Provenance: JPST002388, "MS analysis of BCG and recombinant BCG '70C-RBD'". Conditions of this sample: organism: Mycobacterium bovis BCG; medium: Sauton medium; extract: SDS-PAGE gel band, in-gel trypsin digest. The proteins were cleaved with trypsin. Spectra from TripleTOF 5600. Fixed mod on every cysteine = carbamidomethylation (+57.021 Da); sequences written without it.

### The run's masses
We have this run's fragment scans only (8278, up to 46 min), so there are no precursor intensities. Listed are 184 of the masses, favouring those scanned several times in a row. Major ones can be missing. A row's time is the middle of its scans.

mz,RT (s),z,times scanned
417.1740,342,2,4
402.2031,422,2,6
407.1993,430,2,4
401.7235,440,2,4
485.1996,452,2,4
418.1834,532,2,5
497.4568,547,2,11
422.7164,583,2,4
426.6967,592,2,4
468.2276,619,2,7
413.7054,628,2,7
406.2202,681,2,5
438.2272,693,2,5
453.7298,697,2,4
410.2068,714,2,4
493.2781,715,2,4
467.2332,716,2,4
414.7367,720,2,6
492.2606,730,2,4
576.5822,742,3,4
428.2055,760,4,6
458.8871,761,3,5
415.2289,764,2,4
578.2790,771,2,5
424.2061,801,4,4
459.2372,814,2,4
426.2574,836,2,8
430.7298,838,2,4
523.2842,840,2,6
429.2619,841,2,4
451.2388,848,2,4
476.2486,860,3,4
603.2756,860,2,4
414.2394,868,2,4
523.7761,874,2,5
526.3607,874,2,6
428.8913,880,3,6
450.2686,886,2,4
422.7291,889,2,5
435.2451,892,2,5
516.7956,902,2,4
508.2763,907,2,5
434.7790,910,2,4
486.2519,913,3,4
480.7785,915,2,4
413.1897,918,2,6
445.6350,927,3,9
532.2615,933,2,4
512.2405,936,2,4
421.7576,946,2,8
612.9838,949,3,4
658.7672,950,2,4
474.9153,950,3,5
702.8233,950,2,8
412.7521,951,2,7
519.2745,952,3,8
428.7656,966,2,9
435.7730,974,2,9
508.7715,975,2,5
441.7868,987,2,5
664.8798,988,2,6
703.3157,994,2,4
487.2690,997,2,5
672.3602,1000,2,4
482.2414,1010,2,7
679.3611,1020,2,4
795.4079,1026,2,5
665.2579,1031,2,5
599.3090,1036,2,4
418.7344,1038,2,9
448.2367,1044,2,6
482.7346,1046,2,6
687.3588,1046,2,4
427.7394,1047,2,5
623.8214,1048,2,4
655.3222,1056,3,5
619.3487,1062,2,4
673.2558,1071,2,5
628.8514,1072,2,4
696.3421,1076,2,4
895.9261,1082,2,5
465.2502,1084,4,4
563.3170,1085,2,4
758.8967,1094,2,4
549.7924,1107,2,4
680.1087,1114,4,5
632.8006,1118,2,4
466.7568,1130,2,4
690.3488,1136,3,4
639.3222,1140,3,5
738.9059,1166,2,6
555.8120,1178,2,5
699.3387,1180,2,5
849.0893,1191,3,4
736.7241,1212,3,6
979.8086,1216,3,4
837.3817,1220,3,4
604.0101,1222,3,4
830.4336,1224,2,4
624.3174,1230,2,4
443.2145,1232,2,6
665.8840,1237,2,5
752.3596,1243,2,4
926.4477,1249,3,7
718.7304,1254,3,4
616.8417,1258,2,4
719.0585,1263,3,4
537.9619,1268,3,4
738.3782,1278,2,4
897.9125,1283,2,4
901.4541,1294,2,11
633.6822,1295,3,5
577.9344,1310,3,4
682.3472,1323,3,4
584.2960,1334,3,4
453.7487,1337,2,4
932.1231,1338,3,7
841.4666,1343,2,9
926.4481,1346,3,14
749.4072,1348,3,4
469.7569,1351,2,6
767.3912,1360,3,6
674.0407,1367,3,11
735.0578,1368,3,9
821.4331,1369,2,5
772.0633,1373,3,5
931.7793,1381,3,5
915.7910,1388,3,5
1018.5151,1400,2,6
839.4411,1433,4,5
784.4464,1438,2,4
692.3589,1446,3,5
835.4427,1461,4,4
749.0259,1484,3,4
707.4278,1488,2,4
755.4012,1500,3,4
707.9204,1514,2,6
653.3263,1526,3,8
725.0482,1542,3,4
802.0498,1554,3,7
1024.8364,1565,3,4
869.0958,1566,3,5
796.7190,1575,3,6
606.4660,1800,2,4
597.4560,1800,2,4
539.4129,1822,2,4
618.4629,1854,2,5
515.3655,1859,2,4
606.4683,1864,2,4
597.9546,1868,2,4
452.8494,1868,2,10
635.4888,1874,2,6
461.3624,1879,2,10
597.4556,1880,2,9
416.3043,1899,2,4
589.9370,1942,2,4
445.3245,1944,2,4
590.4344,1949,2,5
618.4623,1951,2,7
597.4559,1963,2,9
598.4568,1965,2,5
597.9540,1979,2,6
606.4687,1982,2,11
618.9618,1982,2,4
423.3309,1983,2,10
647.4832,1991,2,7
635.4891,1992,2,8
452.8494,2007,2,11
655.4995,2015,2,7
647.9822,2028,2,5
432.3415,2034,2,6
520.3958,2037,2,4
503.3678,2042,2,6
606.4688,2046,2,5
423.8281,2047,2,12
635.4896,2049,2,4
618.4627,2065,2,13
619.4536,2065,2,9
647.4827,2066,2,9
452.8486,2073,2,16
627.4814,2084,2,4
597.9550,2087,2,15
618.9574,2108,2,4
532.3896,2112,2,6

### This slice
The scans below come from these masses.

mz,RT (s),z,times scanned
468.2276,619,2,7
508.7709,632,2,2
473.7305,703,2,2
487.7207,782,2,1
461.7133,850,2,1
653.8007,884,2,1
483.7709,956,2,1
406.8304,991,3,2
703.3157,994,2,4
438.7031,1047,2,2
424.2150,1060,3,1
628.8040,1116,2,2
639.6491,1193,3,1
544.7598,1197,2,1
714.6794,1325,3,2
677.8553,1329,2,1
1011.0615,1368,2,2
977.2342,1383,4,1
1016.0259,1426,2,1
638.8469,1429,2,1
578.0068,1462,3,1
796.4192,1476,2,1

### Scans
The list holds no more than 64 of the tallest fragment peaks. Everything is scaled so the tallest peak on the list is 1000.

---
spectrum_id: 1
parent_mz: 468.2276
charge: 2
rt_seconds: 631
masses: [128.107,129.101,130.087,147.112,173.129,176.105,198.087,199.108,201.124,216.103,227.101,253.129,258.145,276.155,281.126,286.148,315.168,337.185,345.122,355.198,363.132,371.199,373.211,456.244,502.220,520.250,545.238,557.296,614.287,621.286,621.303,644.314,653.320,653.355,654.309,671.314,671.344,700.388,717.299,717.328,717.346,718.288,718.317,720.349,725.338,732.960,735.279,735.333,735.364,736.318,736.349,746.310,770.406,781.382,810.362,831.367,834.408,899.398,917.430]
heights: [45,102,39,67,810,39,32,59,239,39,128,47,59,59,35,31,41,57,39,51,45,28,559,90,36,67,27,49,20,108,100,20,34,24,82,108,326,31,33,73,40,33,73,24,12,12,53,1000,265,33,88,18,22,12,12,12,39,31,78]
Putative peptide: TVNTM(ox)PEK 0.99
Peaks accounted for: 129.101 [y1-H2O], 130.087 [y1-NH3], 147.112 [y1], 173.129 [a2], 199.108 [internal PE-CO], 201.124 [b2], 227.101 [internal PE], 258.145 [y2-H2O], 276.155 [y2], 315.168 [b3], 345.122 [internal NTM(ox)-H2O], 355.198 [y3-H2O], 363.132 [internal NTM(ox)], 373.211 [y3], 456.244 [y4-CH4SO], 502.220 [y4-H2O], 520.250 [y4], 545.238 [b5-H2O], 557.296 [y5-CH4SO], 621.286 [y5], 671.344 [y6-CH4SO], 717.328 [y6-H2O], 718.317 [y6-NH3], 735.333 [y6], 770.406 [y7-CH4SO], 834.408 [y7]

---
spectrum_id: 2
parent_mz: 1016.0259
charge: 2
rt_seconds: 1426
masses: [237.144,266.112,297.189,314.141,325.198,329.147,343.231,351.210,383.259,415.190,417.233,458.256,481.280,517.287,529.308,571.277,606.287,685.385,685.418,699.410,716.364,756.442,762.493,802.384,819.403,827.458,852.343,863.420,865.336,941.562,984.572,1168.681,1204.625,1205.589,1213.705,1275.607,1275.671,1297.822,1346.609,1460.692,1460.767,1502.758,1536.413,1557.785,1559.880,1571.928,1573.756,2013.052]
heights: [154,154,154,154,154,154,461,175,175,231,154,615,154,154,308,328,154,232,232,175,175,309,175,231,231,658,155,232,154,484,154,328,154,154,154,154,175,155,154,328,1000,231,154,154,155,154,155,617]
Putative peptide: NAQTGVYEDLLAAGVADPVK 0.99
Peaks accounted for: 314.141 [b3], 343.231 [y3], 415.190 [b4], 458.256 [y4], 529.308 [y5], 571.277 [b6], 685.385 [y7], 716.364 [b7-H2O], 756.442 [y8], 827.458 [y9], 863.420 [b8], 1168.681 [y12], 1204.625 [b11], 1275.607 [b12], 1346.609 [b13], 1460.767 [y14], 1502.758 [b15], 1559.880 [y15], 1573.756 [b16]

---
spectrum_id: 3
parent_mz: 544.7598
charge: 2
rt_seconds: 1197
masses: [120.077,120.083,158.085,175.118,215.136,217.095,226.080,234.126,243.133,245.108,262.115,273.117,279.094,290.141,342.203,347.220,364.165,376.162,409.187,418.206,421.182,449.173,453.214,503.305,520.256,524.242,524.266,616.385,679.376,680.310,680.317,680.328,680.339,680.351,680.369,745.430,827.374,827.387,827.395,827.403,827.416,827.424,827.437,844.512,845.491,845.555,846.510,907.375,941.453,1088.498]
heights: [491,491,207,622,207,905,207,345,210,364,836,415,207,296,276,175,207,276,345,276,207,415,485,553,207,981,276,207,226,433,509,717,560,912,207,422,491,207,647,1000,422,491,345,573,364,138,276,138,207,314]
Putative peptide: FNFGVAYDR 0.99
Peaks accounted for: 120.083 [imm(F)], 175.118 [y1], 234.126 [a2], 262.115 [b2], 273.117 [y2-NH3], 290.141 [y2], 409.187 [b3], 418.206 [internal NFGV], 449.173 [b4-NH3], 453.214 [y3], 524.242 [y4], 680.339 [y6], 827.403 [y7], 941.453 [y8]

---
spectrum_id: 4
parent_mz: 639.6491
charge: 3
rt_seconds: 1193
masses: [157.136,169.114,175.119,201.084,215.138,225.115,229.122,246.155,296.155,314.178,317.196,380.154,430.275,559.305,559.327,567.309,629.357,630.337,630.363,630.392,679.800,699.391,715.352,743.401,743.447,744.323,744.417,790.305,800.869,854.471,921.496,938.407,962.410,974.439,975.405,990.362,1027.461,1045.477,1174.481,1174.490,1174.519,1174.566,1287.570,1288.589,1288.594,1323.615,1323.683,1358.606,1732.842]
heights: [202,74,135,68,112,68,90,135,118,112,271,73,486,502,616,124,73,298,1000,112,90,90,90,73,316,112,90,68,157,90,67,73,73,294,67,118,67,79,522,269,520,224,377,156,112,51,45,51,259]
Putative peptide: ALSEGHTYDAQ(deam)IAELAAR 0.90
Peaks accounted for: 157.136 [a2], 175.119 [y1], 201.084 [internal AQ(deam)], 229.122 [y2-NH3], 246.155 [y2], 317.196 [y3], 430.275 [y4], 559.327 [y5], 630.363 [y6], 679.800 [b13++], 743.447 [y7], 744.323 [b14++], 800.869 [b15++], 854.471 [y8-H2O], 974.439 [b9], 1027.461 [b10-H2O], 1045.477 [b10], 1174.490 [b11], 1287.570 [b12], 1288.589 [b12 isotope], 1288.594 [b12 isotope], 1358.606 [b13], 1732.842 [y16]

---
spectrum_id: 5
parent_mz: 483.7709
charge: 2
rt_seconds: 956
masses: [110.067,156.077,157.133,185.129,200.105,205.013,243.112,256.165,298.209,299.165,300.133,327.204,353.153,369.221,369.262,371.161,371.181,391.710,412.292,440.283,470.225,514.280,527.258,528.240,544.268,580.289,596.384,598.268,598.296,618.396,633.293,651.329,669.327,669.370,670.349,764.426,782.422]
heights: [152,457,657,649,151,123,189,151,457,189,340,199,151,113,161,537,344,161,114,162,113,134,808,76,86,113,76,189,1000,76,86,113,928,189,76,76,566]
Putative peptide: ALIAAGVAGSH 0.99
Peaks accounted for: 156.077 [y1], 157.133 [a2], 185.129 [b2], 200.105 [internal AAG], 243.112 [y2], 256.165 [internal IAA], 298.209 [b3], 300.133 [y3], 353.153 [y4-H2O], 369.262 [b4], 371.161 [y4], 391.710 [y9++], 412.292 [a5], 440.283 [b5], 470.225 [y5], 527.258 [y6], 580.289 [y7-H2O], 596.384 [b7], 598.296 [y7], 651.329 [y8-H2O], 669.327 [y8], 764.426 [y9-H2O], 782.422 [y9]

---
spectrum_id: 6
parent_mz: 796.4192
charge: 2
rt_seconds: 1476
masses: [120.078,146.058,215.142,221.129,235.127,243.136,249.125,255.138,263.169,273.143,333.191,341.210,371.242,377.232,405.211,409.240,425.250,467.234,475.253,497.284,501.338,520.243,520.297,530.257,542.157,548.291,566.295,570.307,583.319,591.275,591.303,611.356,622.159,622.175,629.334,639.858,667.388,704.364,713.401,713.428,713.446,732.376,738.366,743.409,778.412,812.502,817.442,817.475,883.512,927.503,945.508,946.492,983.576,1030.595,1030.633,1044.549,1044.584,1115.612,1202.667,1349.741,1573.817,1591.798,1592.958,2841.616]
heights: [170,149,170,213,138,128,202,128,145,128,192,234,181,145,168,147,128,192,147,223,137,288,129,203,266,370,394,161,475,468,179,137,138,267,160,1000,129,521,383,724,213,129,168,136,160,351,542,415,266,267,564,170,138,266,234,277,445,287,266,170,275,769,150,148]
Putative peptide: EIFSAVQIIADTER 0.99
Peaks accounted for: 215.142 [a2], 243.136 [b2], 405.211 [y3], 409.240 [y7++], 520.243 [y4], 530.257 [b5-H2O], 548.291 [b5], 591.275 [y5], 629.334 [b6-H2O], 704.364 [y6], 817.442 [y7], 927.503 [y8-H2O], 945.508 [y8], 983.576 [b9-H2O], 1044.584 [y9], 1115.612 [y10], 1202.667 [y11], 1349.741 [y12]

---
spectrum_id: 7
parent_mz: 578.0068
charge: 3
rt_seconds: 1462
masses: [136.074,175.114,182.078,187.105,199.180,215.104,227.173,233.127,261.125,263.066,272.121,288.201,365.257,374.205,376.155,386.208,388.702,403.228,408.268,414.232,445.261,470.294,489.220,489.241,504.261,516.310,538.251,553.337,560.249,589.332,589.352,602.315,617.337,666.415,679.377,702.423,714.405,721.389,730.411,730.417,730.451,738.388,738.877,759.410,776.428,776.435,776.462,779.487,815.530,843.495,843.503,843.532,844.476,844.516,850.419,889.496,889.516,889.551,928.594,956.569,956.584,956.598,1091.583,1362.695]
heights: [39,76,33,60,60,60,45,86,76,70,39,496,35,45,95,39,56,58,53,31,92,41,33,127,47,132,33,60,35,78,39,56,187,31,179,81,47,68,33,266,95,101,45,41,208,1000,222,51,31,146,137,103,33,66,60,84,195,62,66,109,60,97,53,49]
Putative peptide: LIKDM(ox)LILPYLDIR 0.99
Peaks accounted for: 136.074 [imm(Y)], 175.114 [y1], 199.180 [a2], 227.173 [b2], 288.201 [y2], 374.205 [internal M(ox)LI], 376.155 [internal DM(ox)L], 386.208 [y3-NH3], 403.228 [y3], 445.261 [y7++], 470.294 [b4], 489.241 [internal DM(ox)LI], 516.310 [y4], 553.337 [b5-CH4SO], 589.332 [a5], 602.315 [internal PYLDI], 617.337 [b5], 666.415 [b6-CH4SO], 679.377 [y5], 702.423 [a6], 714.405 [b12-NH3++], 730.417 [b6], 759.410 [y6-NH3], 776.428 [y6], 843.503 [b7], 844.516 [b7 isotope], 889.516 [y7], 928.594 [a8], 956.584 [b8]

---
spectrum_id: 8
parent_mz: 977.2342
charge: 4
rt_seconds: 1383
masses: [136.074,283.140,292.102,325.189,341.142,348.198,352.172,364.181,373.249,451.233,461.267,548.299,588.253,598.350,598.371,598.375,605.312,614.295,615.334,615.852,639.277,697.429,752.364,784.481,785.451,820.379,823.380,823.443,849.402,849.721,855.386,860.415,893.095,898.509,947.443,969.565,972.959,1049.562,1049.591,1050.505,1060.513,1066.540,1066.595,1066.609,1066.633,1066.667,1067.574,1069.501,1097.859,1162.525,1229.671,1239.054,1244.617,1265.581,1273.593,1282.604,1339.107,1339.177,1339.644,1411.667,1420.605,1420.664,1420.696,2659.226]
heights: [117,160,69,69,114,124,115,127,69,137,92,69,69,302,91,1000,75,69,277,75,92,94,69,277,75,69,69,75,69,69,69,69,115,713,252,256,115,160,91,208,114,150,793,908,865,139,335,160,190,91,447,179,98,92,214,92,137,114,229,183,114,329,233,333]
Putative peptide: AIYLSGW(diox)QVAGDANLSGHTYPDQSLYPANSVPQVVR 0.40
Peaks accounted for: 136.074 [imm(Y)], 283.140 [internal PAN], 325.189 [internal VPQ], 341.142 [internal PDQ], 348.198 [b3], 364.181 [internal YLS], 373.249 [y3], 461.267 [b4], 548.299 [b5], 598.371 [y5], 605.312 [b6], 615.334 [y11++], 697.429 [y6], 784.481 [y7], 823.380 [b7], 898.509 [y8], 969.565 [y9], 972.959 [precursor-NH3++++], 1049.562 [y10-NH3], 1050.505 [b9], 1060.513 [b20-NH3++], 1066.595 [y10], 1229.671 [y11], 1239.054 [b23++], 1273.593 [b24-H2O++], 1282.604 [b24++], 1339.107 [b25++], 1411.667 [b26-H2O++], 1420.664 [b26++], 2659.226 [b25-H2O]

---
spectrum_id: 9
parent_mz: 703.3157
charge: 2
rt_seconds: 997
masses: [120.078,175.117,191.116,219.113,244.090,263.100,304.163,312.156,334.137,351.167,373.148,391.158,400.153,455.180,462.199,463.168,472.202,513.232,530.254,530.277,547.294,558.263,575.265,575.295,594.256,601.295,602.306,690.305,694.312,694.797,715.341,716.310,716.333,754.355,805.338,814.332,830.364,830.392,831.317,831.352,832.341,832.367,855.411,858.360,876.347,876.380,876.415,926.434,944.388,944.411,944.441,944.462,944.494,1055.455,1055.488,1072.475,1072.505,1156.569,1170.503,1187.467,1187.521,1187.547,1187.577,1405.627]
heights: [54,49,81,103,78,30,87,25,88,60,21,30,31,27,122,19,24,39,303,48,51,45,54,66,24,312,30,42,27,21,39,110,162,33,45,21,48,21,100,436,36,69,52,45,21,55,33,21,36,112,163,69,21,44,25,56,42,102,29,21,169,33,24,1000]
Putative peptide: AFDQIDN(deam)APEER 0.99
Peaks accounted for: 120.078 [imm(F)], 175.117 [y1], 191.116 [a2], 219.113 [b2], 244.090 [internal DQ], 263.100 [internal FD], 304.163 [y2], 334.137 [b3], 391.158 [internal FDQ], 462.199 [b4], 472.202 [internal DQID], 513.232 [y4-NH3], 530.254 [y4], 547.294 [a5], 558.263 [b5-NH3], 575.295 [b5], 594.256 [y10++], 601.295 [y5], 602.306 [y5 isotope], 690.305 [b6], 694.312 [precursor-H2O++], 694.797 [precursor-NH3++], 716.310 [y6], 805.338 [b7], 814.332 [y7-NH3], 831.352 [y7], 832.341 [y7 isotope], 832.367 [y7 isotope], 858.360 [b8-H2O], 876.380 [b8], 926.434 [y8-H2O], 944.441 [y8], 1055.455 [y9-NH3], 1072.505 [y9], 1170.503 [y10-NH3], 1187.521 [y10], 1405.627 [precursor]

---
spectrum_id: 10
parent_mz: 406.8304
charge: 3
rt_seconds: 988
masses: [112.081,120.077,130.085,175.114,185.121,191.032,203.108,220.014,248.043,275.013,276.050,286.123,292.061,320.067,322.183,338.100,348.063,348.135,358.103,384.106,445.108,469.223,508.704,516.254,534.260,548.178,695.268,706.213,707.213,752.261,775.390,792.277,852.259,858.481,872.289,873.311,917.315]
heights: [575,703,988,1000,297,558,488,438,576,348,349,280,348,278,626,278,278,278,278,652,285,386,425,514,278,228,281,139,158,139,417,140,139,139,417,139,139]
Putative peptide: no reliable match

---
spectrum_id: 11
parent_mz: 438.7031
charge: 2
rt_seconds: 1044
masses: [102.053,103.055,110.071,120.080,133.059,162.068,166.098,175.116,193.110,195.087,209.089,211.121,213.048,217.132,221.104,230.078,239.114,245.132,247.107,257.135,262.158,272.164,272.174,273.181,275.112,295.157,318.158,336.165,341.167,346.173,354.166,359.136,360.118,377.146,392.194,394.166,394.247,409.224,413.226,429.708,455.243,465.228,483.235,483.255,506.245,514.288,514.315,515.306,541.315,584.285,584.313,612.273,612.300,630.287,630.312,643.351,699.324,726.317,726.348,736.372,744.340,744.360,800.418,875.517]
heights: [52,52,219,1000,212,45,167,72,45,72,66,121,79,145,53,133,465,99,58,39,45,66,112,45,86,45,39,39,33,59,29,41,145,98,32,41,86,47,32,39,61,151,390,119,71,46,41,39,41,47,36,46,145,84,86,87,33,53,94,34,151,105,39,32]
Putative peptide: HTPFFNN 0.98
Peaks accounted for: 110.071 [imm(H)], 120.080 [imm(F)], 133.059 [y1], 211.121 [a2], 217.132 [internal PF-CO], 221.104 [b2-H2O], 230.078 [y2-NH3], 239.114 [b2], 245.132 [internal PF], 247.107 [y2], 318.158 [b3-H2O], 336.165 [b3], 346.173 [internal TPF], 377.146 [y3-NH3], 392.194 [internal PFF], 394.166 [y3], 429.708 [precursor-H2O++], 455.243 [a4], 465.228 [b4-H2O], 483.235 [b4], 506.245 [internal PFFN], 612.300 [b5-H2O], 630.312 [b5], 726.348 [b6-H2O], 744.340 [b6]

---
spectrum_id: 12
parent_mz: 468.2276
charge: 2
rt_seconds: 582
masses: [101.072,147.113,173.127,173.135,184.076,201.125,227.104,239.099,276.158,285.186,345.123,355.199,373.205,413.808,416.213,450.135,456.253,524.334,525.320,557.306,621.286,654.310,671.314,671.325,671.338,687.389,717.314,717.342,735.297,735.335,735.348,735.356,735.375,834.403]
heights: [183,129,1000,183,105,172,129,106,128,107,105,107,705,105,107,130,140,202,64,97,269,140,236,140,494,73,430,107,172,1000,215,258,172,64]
The same precursor as scan 1. The peaks in common include that scan's b2, y1, y2, y3, y5, y6 and y7.
Putative peptide: TVNTM(ox)PEK 0.99
Peaks accounted for: 147.113 [y1], 173.127 [a2], 201.125 [b2], 227.104 [internal PE], 276.158 [y2], 355.199 [y3-H2O], 373.205 [y3], 416.213 [b4], 621.286 [y5], 671.338 [y6-CH4SO], 717.314 [y6-H2O], 735.335 [y6], 834.403 [y7]

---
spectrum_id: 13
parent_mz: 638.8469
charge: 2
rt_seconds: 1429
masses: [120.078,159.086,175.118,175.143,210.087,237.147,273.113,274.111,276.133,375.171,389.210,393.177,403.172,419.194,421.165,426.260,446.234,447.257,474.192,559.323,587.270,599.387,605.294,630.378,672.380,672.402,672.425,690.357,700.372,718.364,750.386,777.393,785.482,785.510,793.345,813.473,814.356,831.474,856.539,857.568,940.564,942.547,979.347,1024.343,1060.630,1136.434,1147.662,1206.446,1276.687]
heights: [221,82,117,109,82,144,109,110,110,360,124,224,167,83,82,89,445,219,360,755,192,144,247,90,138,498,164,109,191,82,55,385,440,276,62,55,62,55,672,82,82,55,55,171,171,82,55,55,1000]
Putative peptide: ESGFALIIGVDR 0.99
Peaks accounted for: 120.078 [imm(F)], 175.118 [y1], 273.113 [y2-NH3], 274.111 [b3], 276.133 [internal GFA], 389.210 [y3], 393.177 [a4], 403.172 [b4-H2O], 421.165 [b4], 446.234 [y4], 474.192 [b5-H2O], 559.323 [y5], 587.270 [b6-H2O], 605.294 [b6], 672.402 [y6], 700.372 [b7-H2O], 718.364 [b7], 785.482 [y7], 813.473 [b8-H2O], 831.474 [b8], 856.539 [y8], 1060.630 [y10], 1147.662 [y11], 1276.687 [precursor]

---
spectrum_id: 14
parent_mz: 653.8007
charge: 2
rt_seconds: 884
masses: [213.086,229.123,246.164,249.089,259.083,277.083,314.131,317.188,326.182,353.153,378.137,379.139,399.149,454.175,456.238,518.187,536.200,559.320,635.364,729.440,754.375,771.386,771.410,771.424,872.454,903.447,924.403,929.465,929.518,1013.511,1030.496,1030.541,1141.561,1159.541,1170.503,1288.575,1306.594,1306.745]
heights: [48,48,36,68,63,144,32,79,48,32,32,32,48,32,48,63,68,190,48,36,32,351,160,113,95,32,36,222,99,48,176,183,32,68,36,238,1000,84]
Putative peptide: M(ox)ETGTPDLEAAR 0.99
Peaks accounted for: 213.086 [b2-CH4SO], 229.123 [y2-NH3], 246.164 [y2], 249.089 [a2], 259.083 [b2-H2O], 277.083 [b2], 314.131 [b3-CH4SO], 317.188 [y3], 378.137 [b3], 456.238 [y9-H2O++], 518.187 [b5-H2O], 536.200 [b5], 559.320 [y5], 754.375 [y7-NH3], 771.410 [y7], 872.454 [y8], 929.465 [y9], 1013.511 [y10-NH3], 1030.496 [y10], 1141.561 [y11-H2O], 1159.541 [y11], 1306.594 [precursor]

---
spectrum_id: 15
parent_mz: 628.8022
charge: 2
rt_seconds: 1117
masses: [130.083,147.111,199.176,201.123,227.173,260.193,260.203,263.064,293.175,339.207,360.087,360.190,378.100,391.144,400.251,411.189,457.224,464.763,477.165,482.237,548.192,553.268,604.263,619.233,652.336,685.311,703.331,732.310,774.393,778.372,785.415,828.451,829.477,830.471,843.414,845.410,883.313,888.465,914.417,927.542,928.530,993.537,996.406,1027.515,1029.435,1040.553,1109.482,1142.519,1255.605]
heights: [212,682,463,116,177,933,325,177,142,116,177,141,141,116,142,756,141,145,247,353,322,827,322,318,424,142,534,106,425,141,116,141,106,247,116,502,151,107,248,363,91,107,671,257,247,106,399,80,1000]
Putative peptide: unknown

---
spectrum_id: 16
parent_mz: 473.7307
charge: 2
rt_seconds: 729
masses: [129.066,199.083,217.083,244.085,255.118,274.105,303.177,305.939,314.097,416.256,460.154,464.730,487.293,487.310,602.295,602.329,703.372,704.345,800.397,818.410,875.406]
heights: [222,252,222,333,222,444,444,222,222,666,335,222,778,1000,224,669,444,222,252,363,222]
Putative peptide: AGDTDAIAGR 0.99
Peaks accounted for: 129.066 [b2], 217.083 [internal DT], 244.085 [b3], 274.105 [internal GDT], 303.177 [y3], 416.256 [y4], 460.154 [b5], 464.730 [precursor-H2O++], 487.293 [y5], 602.329 [y6], 703.372 [y7], 800.397 [y8-H2O], 818.410 [y8], 875.406 [y9]

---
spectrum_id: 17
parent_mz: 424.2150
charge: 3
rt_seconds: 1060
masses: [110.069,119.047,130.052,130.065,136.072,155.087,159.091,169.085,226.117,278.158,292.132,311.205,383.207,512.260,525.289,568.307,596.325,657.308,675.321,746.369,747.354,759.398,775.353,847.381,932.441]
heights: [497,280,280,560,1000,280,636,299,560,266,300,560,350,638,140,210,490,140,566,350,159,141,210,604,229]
Putative peptide: PAGIWAYEAHR 0.99
Peaks accounted for: 110.069 [imm(H)], 159.091 [imm(W)], 226.117 [b3], 383.207 [y3], 512.260 [y4], 525.289 [b5], 596.325 [b6], 657.308 [y5-H2O], 675.321 [y5], 746.369 [y6], 759.398 [b7], 932.441 [y7]

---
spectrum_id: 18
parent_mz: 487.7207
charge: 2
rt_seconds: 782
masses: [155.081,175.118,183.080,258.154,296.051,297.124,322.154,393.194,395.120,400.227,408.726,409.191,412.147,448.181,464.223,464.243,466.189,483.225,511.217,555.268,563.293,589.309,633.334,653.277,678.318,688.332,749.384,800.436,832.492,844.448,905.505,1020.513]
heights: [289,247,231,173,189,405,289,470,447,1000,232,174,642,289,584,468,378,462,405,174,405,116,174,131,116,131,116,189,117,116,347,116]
Putative peptide: (pyro)-QANDVAAM(ox)R 0.99
Peaks accounted for: 155.081 [a2], 175.118 [y1], 183.080 [b2], 258.154 [y2-CH4SO], 297.124 [b3], 322.154 [y2], 393.194 [y3], 395.120 [b4-NH3], 400.227 [y4-CH4SO], 412.147 [b4], 464.223 [y4], 483.225 [a5], 511.217 [b5], 563.293 [y5], 653.277 [b7], 678.318 [y6]

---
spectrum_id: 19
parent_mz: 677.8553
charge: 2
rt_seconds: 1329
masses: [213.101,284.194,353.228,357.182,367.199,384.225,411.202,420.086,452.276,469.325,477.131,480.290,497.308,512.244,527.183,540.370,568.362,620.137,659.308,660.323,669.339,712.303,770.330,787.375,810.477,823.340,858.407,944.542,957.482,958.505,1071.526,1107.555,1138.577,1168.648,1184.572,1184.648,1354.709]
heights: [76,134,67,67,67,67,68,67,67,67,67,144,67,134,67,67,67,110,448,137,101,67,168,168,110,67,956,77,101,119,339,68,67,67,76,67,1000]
Putative peptide: GLINVAQFTM(diox)TK 0.90
Peaks accounted for: 284.194 [b3], 411.202 [y3], 469.325 [a5], 480.290 [b5-NH3], 497.308 [b5], 512.244 [y4], 568.362 [b6], 659.308 [y5], 660.323 [y5 isotope], 669.339 [precursor-NH3++], 770.330 [y6-NH3], 787.375 [y6], 858.407 [y7], 944.542 [b9], 957.482 [y8], 1071.526 [y9], 1107.555 [b10], 1184.572 [y10], 1354.709 [precursor]

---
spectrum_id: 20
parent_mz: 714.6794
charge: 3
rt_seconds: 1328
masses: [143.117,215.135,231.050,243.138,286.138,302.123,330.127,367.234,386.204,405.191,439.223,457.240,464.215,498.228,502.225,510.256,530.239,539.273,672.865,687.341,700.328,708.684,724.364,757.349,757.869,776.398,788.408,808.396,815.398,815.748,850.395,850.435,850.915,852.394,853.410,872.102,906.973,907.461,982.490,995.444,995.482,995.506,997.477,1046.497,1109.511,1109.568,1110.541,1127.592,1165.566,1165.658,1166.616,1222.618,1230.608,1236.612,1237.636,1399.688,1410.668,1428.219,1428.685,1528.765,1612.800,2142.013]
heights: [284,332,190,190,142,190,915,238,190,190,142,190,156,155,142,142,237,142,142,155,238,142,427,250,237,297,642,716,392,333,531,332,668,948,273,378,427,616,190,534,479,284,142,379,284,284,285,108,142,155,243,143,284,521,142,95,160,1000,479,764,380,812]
Putative peptide: DDVLSVNYAGLPSSPWHER 0.99
Peaks accounted for: 286.138 [y2-H2O], 302.123 [a3], 330.127 [b3], 464.215 [internal SVNY], 498.228 [y8++], 530.239 [b5], 700.328 [y12++], 708.684 [precursor-H2O+++], 724.364 [y5], 757.349 [y13++], 850.395 [y15++], 906.973 [y16++], 907.461 [y16++ isotope], 995.482 [y8], 1165.566 [y10], 1236.612 [y11], 1399.688 [y12], 1612.800 [y14], 2142.013 [precursor]

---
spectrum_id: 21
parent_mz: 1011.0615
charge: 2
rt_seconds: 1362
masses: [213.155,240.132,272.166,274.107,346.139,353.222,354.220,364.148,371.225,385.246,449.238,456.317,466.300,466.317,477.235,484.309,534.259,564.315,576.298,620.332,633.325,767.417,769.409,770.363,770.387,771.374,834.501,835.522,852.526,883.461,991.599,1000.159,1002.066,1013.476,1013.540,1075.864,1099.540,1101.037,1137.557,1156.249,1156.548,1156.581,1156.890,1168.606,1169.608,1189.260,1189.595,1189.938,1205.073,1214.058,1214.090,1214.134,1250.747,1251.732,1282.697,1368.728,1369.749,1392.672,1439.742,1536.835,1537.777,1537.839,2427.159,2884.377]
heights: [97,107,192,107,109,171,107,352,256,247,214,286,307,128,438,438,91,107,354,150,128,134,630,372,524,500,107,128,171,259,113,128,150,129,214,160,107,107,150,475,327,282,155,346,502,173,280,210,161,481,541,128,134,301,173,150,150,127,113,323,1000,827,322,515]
Putative peptide: no reliable match

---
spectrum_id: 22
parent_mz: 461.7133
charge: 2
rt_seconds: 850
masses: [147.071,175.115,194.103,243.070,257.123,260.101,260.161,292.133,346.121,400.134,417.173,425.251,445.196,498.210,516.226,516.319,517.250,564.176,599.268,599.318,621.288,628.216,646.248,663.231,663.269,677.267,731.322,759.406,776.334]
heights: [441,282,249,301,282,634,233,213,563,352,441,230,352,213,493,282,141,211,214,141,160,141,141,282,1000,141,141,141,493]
Putative peptide: VCGQAM(ox)IGA 0.90
Peaks accounted for: 147.071 [y2], 257.123 [internal GQA], 260.101 [b2], 260.161 [y3], 346.121 [internal CGQ], 445.196 [b4], 498.210 [b5-H2O], 516.226 [b5], 599.268 [b6-CH4SO], 599.318 [y7-CH4SO], 646.248 [b6-NH3], 663.269 [b6], 776.334 [b7]

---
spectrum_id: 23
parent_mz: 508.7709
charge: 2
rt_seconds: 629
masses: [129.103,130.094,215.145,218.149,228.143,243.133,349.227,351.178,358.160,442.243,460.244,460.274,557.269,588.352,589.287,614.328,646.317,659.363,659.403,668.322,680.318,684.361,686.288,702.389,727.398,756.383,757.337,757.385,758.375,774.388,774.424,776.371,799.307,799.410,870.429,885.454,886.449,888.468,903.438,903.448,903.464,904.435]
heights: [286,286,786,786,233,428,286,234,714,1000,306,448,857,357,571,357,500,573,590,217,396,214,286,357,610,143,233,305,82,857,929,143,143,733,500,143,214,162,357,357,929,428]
Putative peptide: no confident match

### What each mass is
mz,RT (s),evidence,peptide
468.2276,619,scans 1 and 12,TVNTM(ox)PEK
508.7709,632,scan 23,no label
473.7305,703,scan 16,AGDTDAIAGR
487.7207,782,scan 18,(pyro)-QANDVAAM(ox)R
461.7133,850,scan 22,VCGQAM(ox)IGA
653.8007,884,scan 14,M(ox)ETGTPDLEAAR
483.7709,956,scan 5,ALIAAGVAGSH
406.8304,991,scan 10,no label
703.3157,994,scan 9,AFDQIDN(deam)APEER
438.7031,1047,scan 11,HTPFFNN
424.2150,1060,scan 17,PAGIWAYEAHR
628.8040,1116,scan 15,no label
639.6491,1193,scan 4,ALSEGHTYDAQ(deam)IAELAAR
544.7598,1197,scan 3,FNFGVAYDR
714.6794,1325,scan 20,DDVLSVNYAGLPSSPWHER
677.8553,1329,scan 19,GLINVAQFTM(diox)TK
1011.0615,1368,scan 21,no label
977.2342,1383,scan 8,AIYLSGW(diox)QVAGDANLSGHTYPDQSLYPANSVPQVVR (only a guess)
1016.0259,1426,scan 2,NAQTGVYEDLLAAGVADPVK
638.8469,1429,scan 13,ESGFALIIGVDR
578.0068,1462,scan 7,LIKDM(ox)LILPYLDIR
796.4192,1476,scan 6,EIFSAVQIIADTER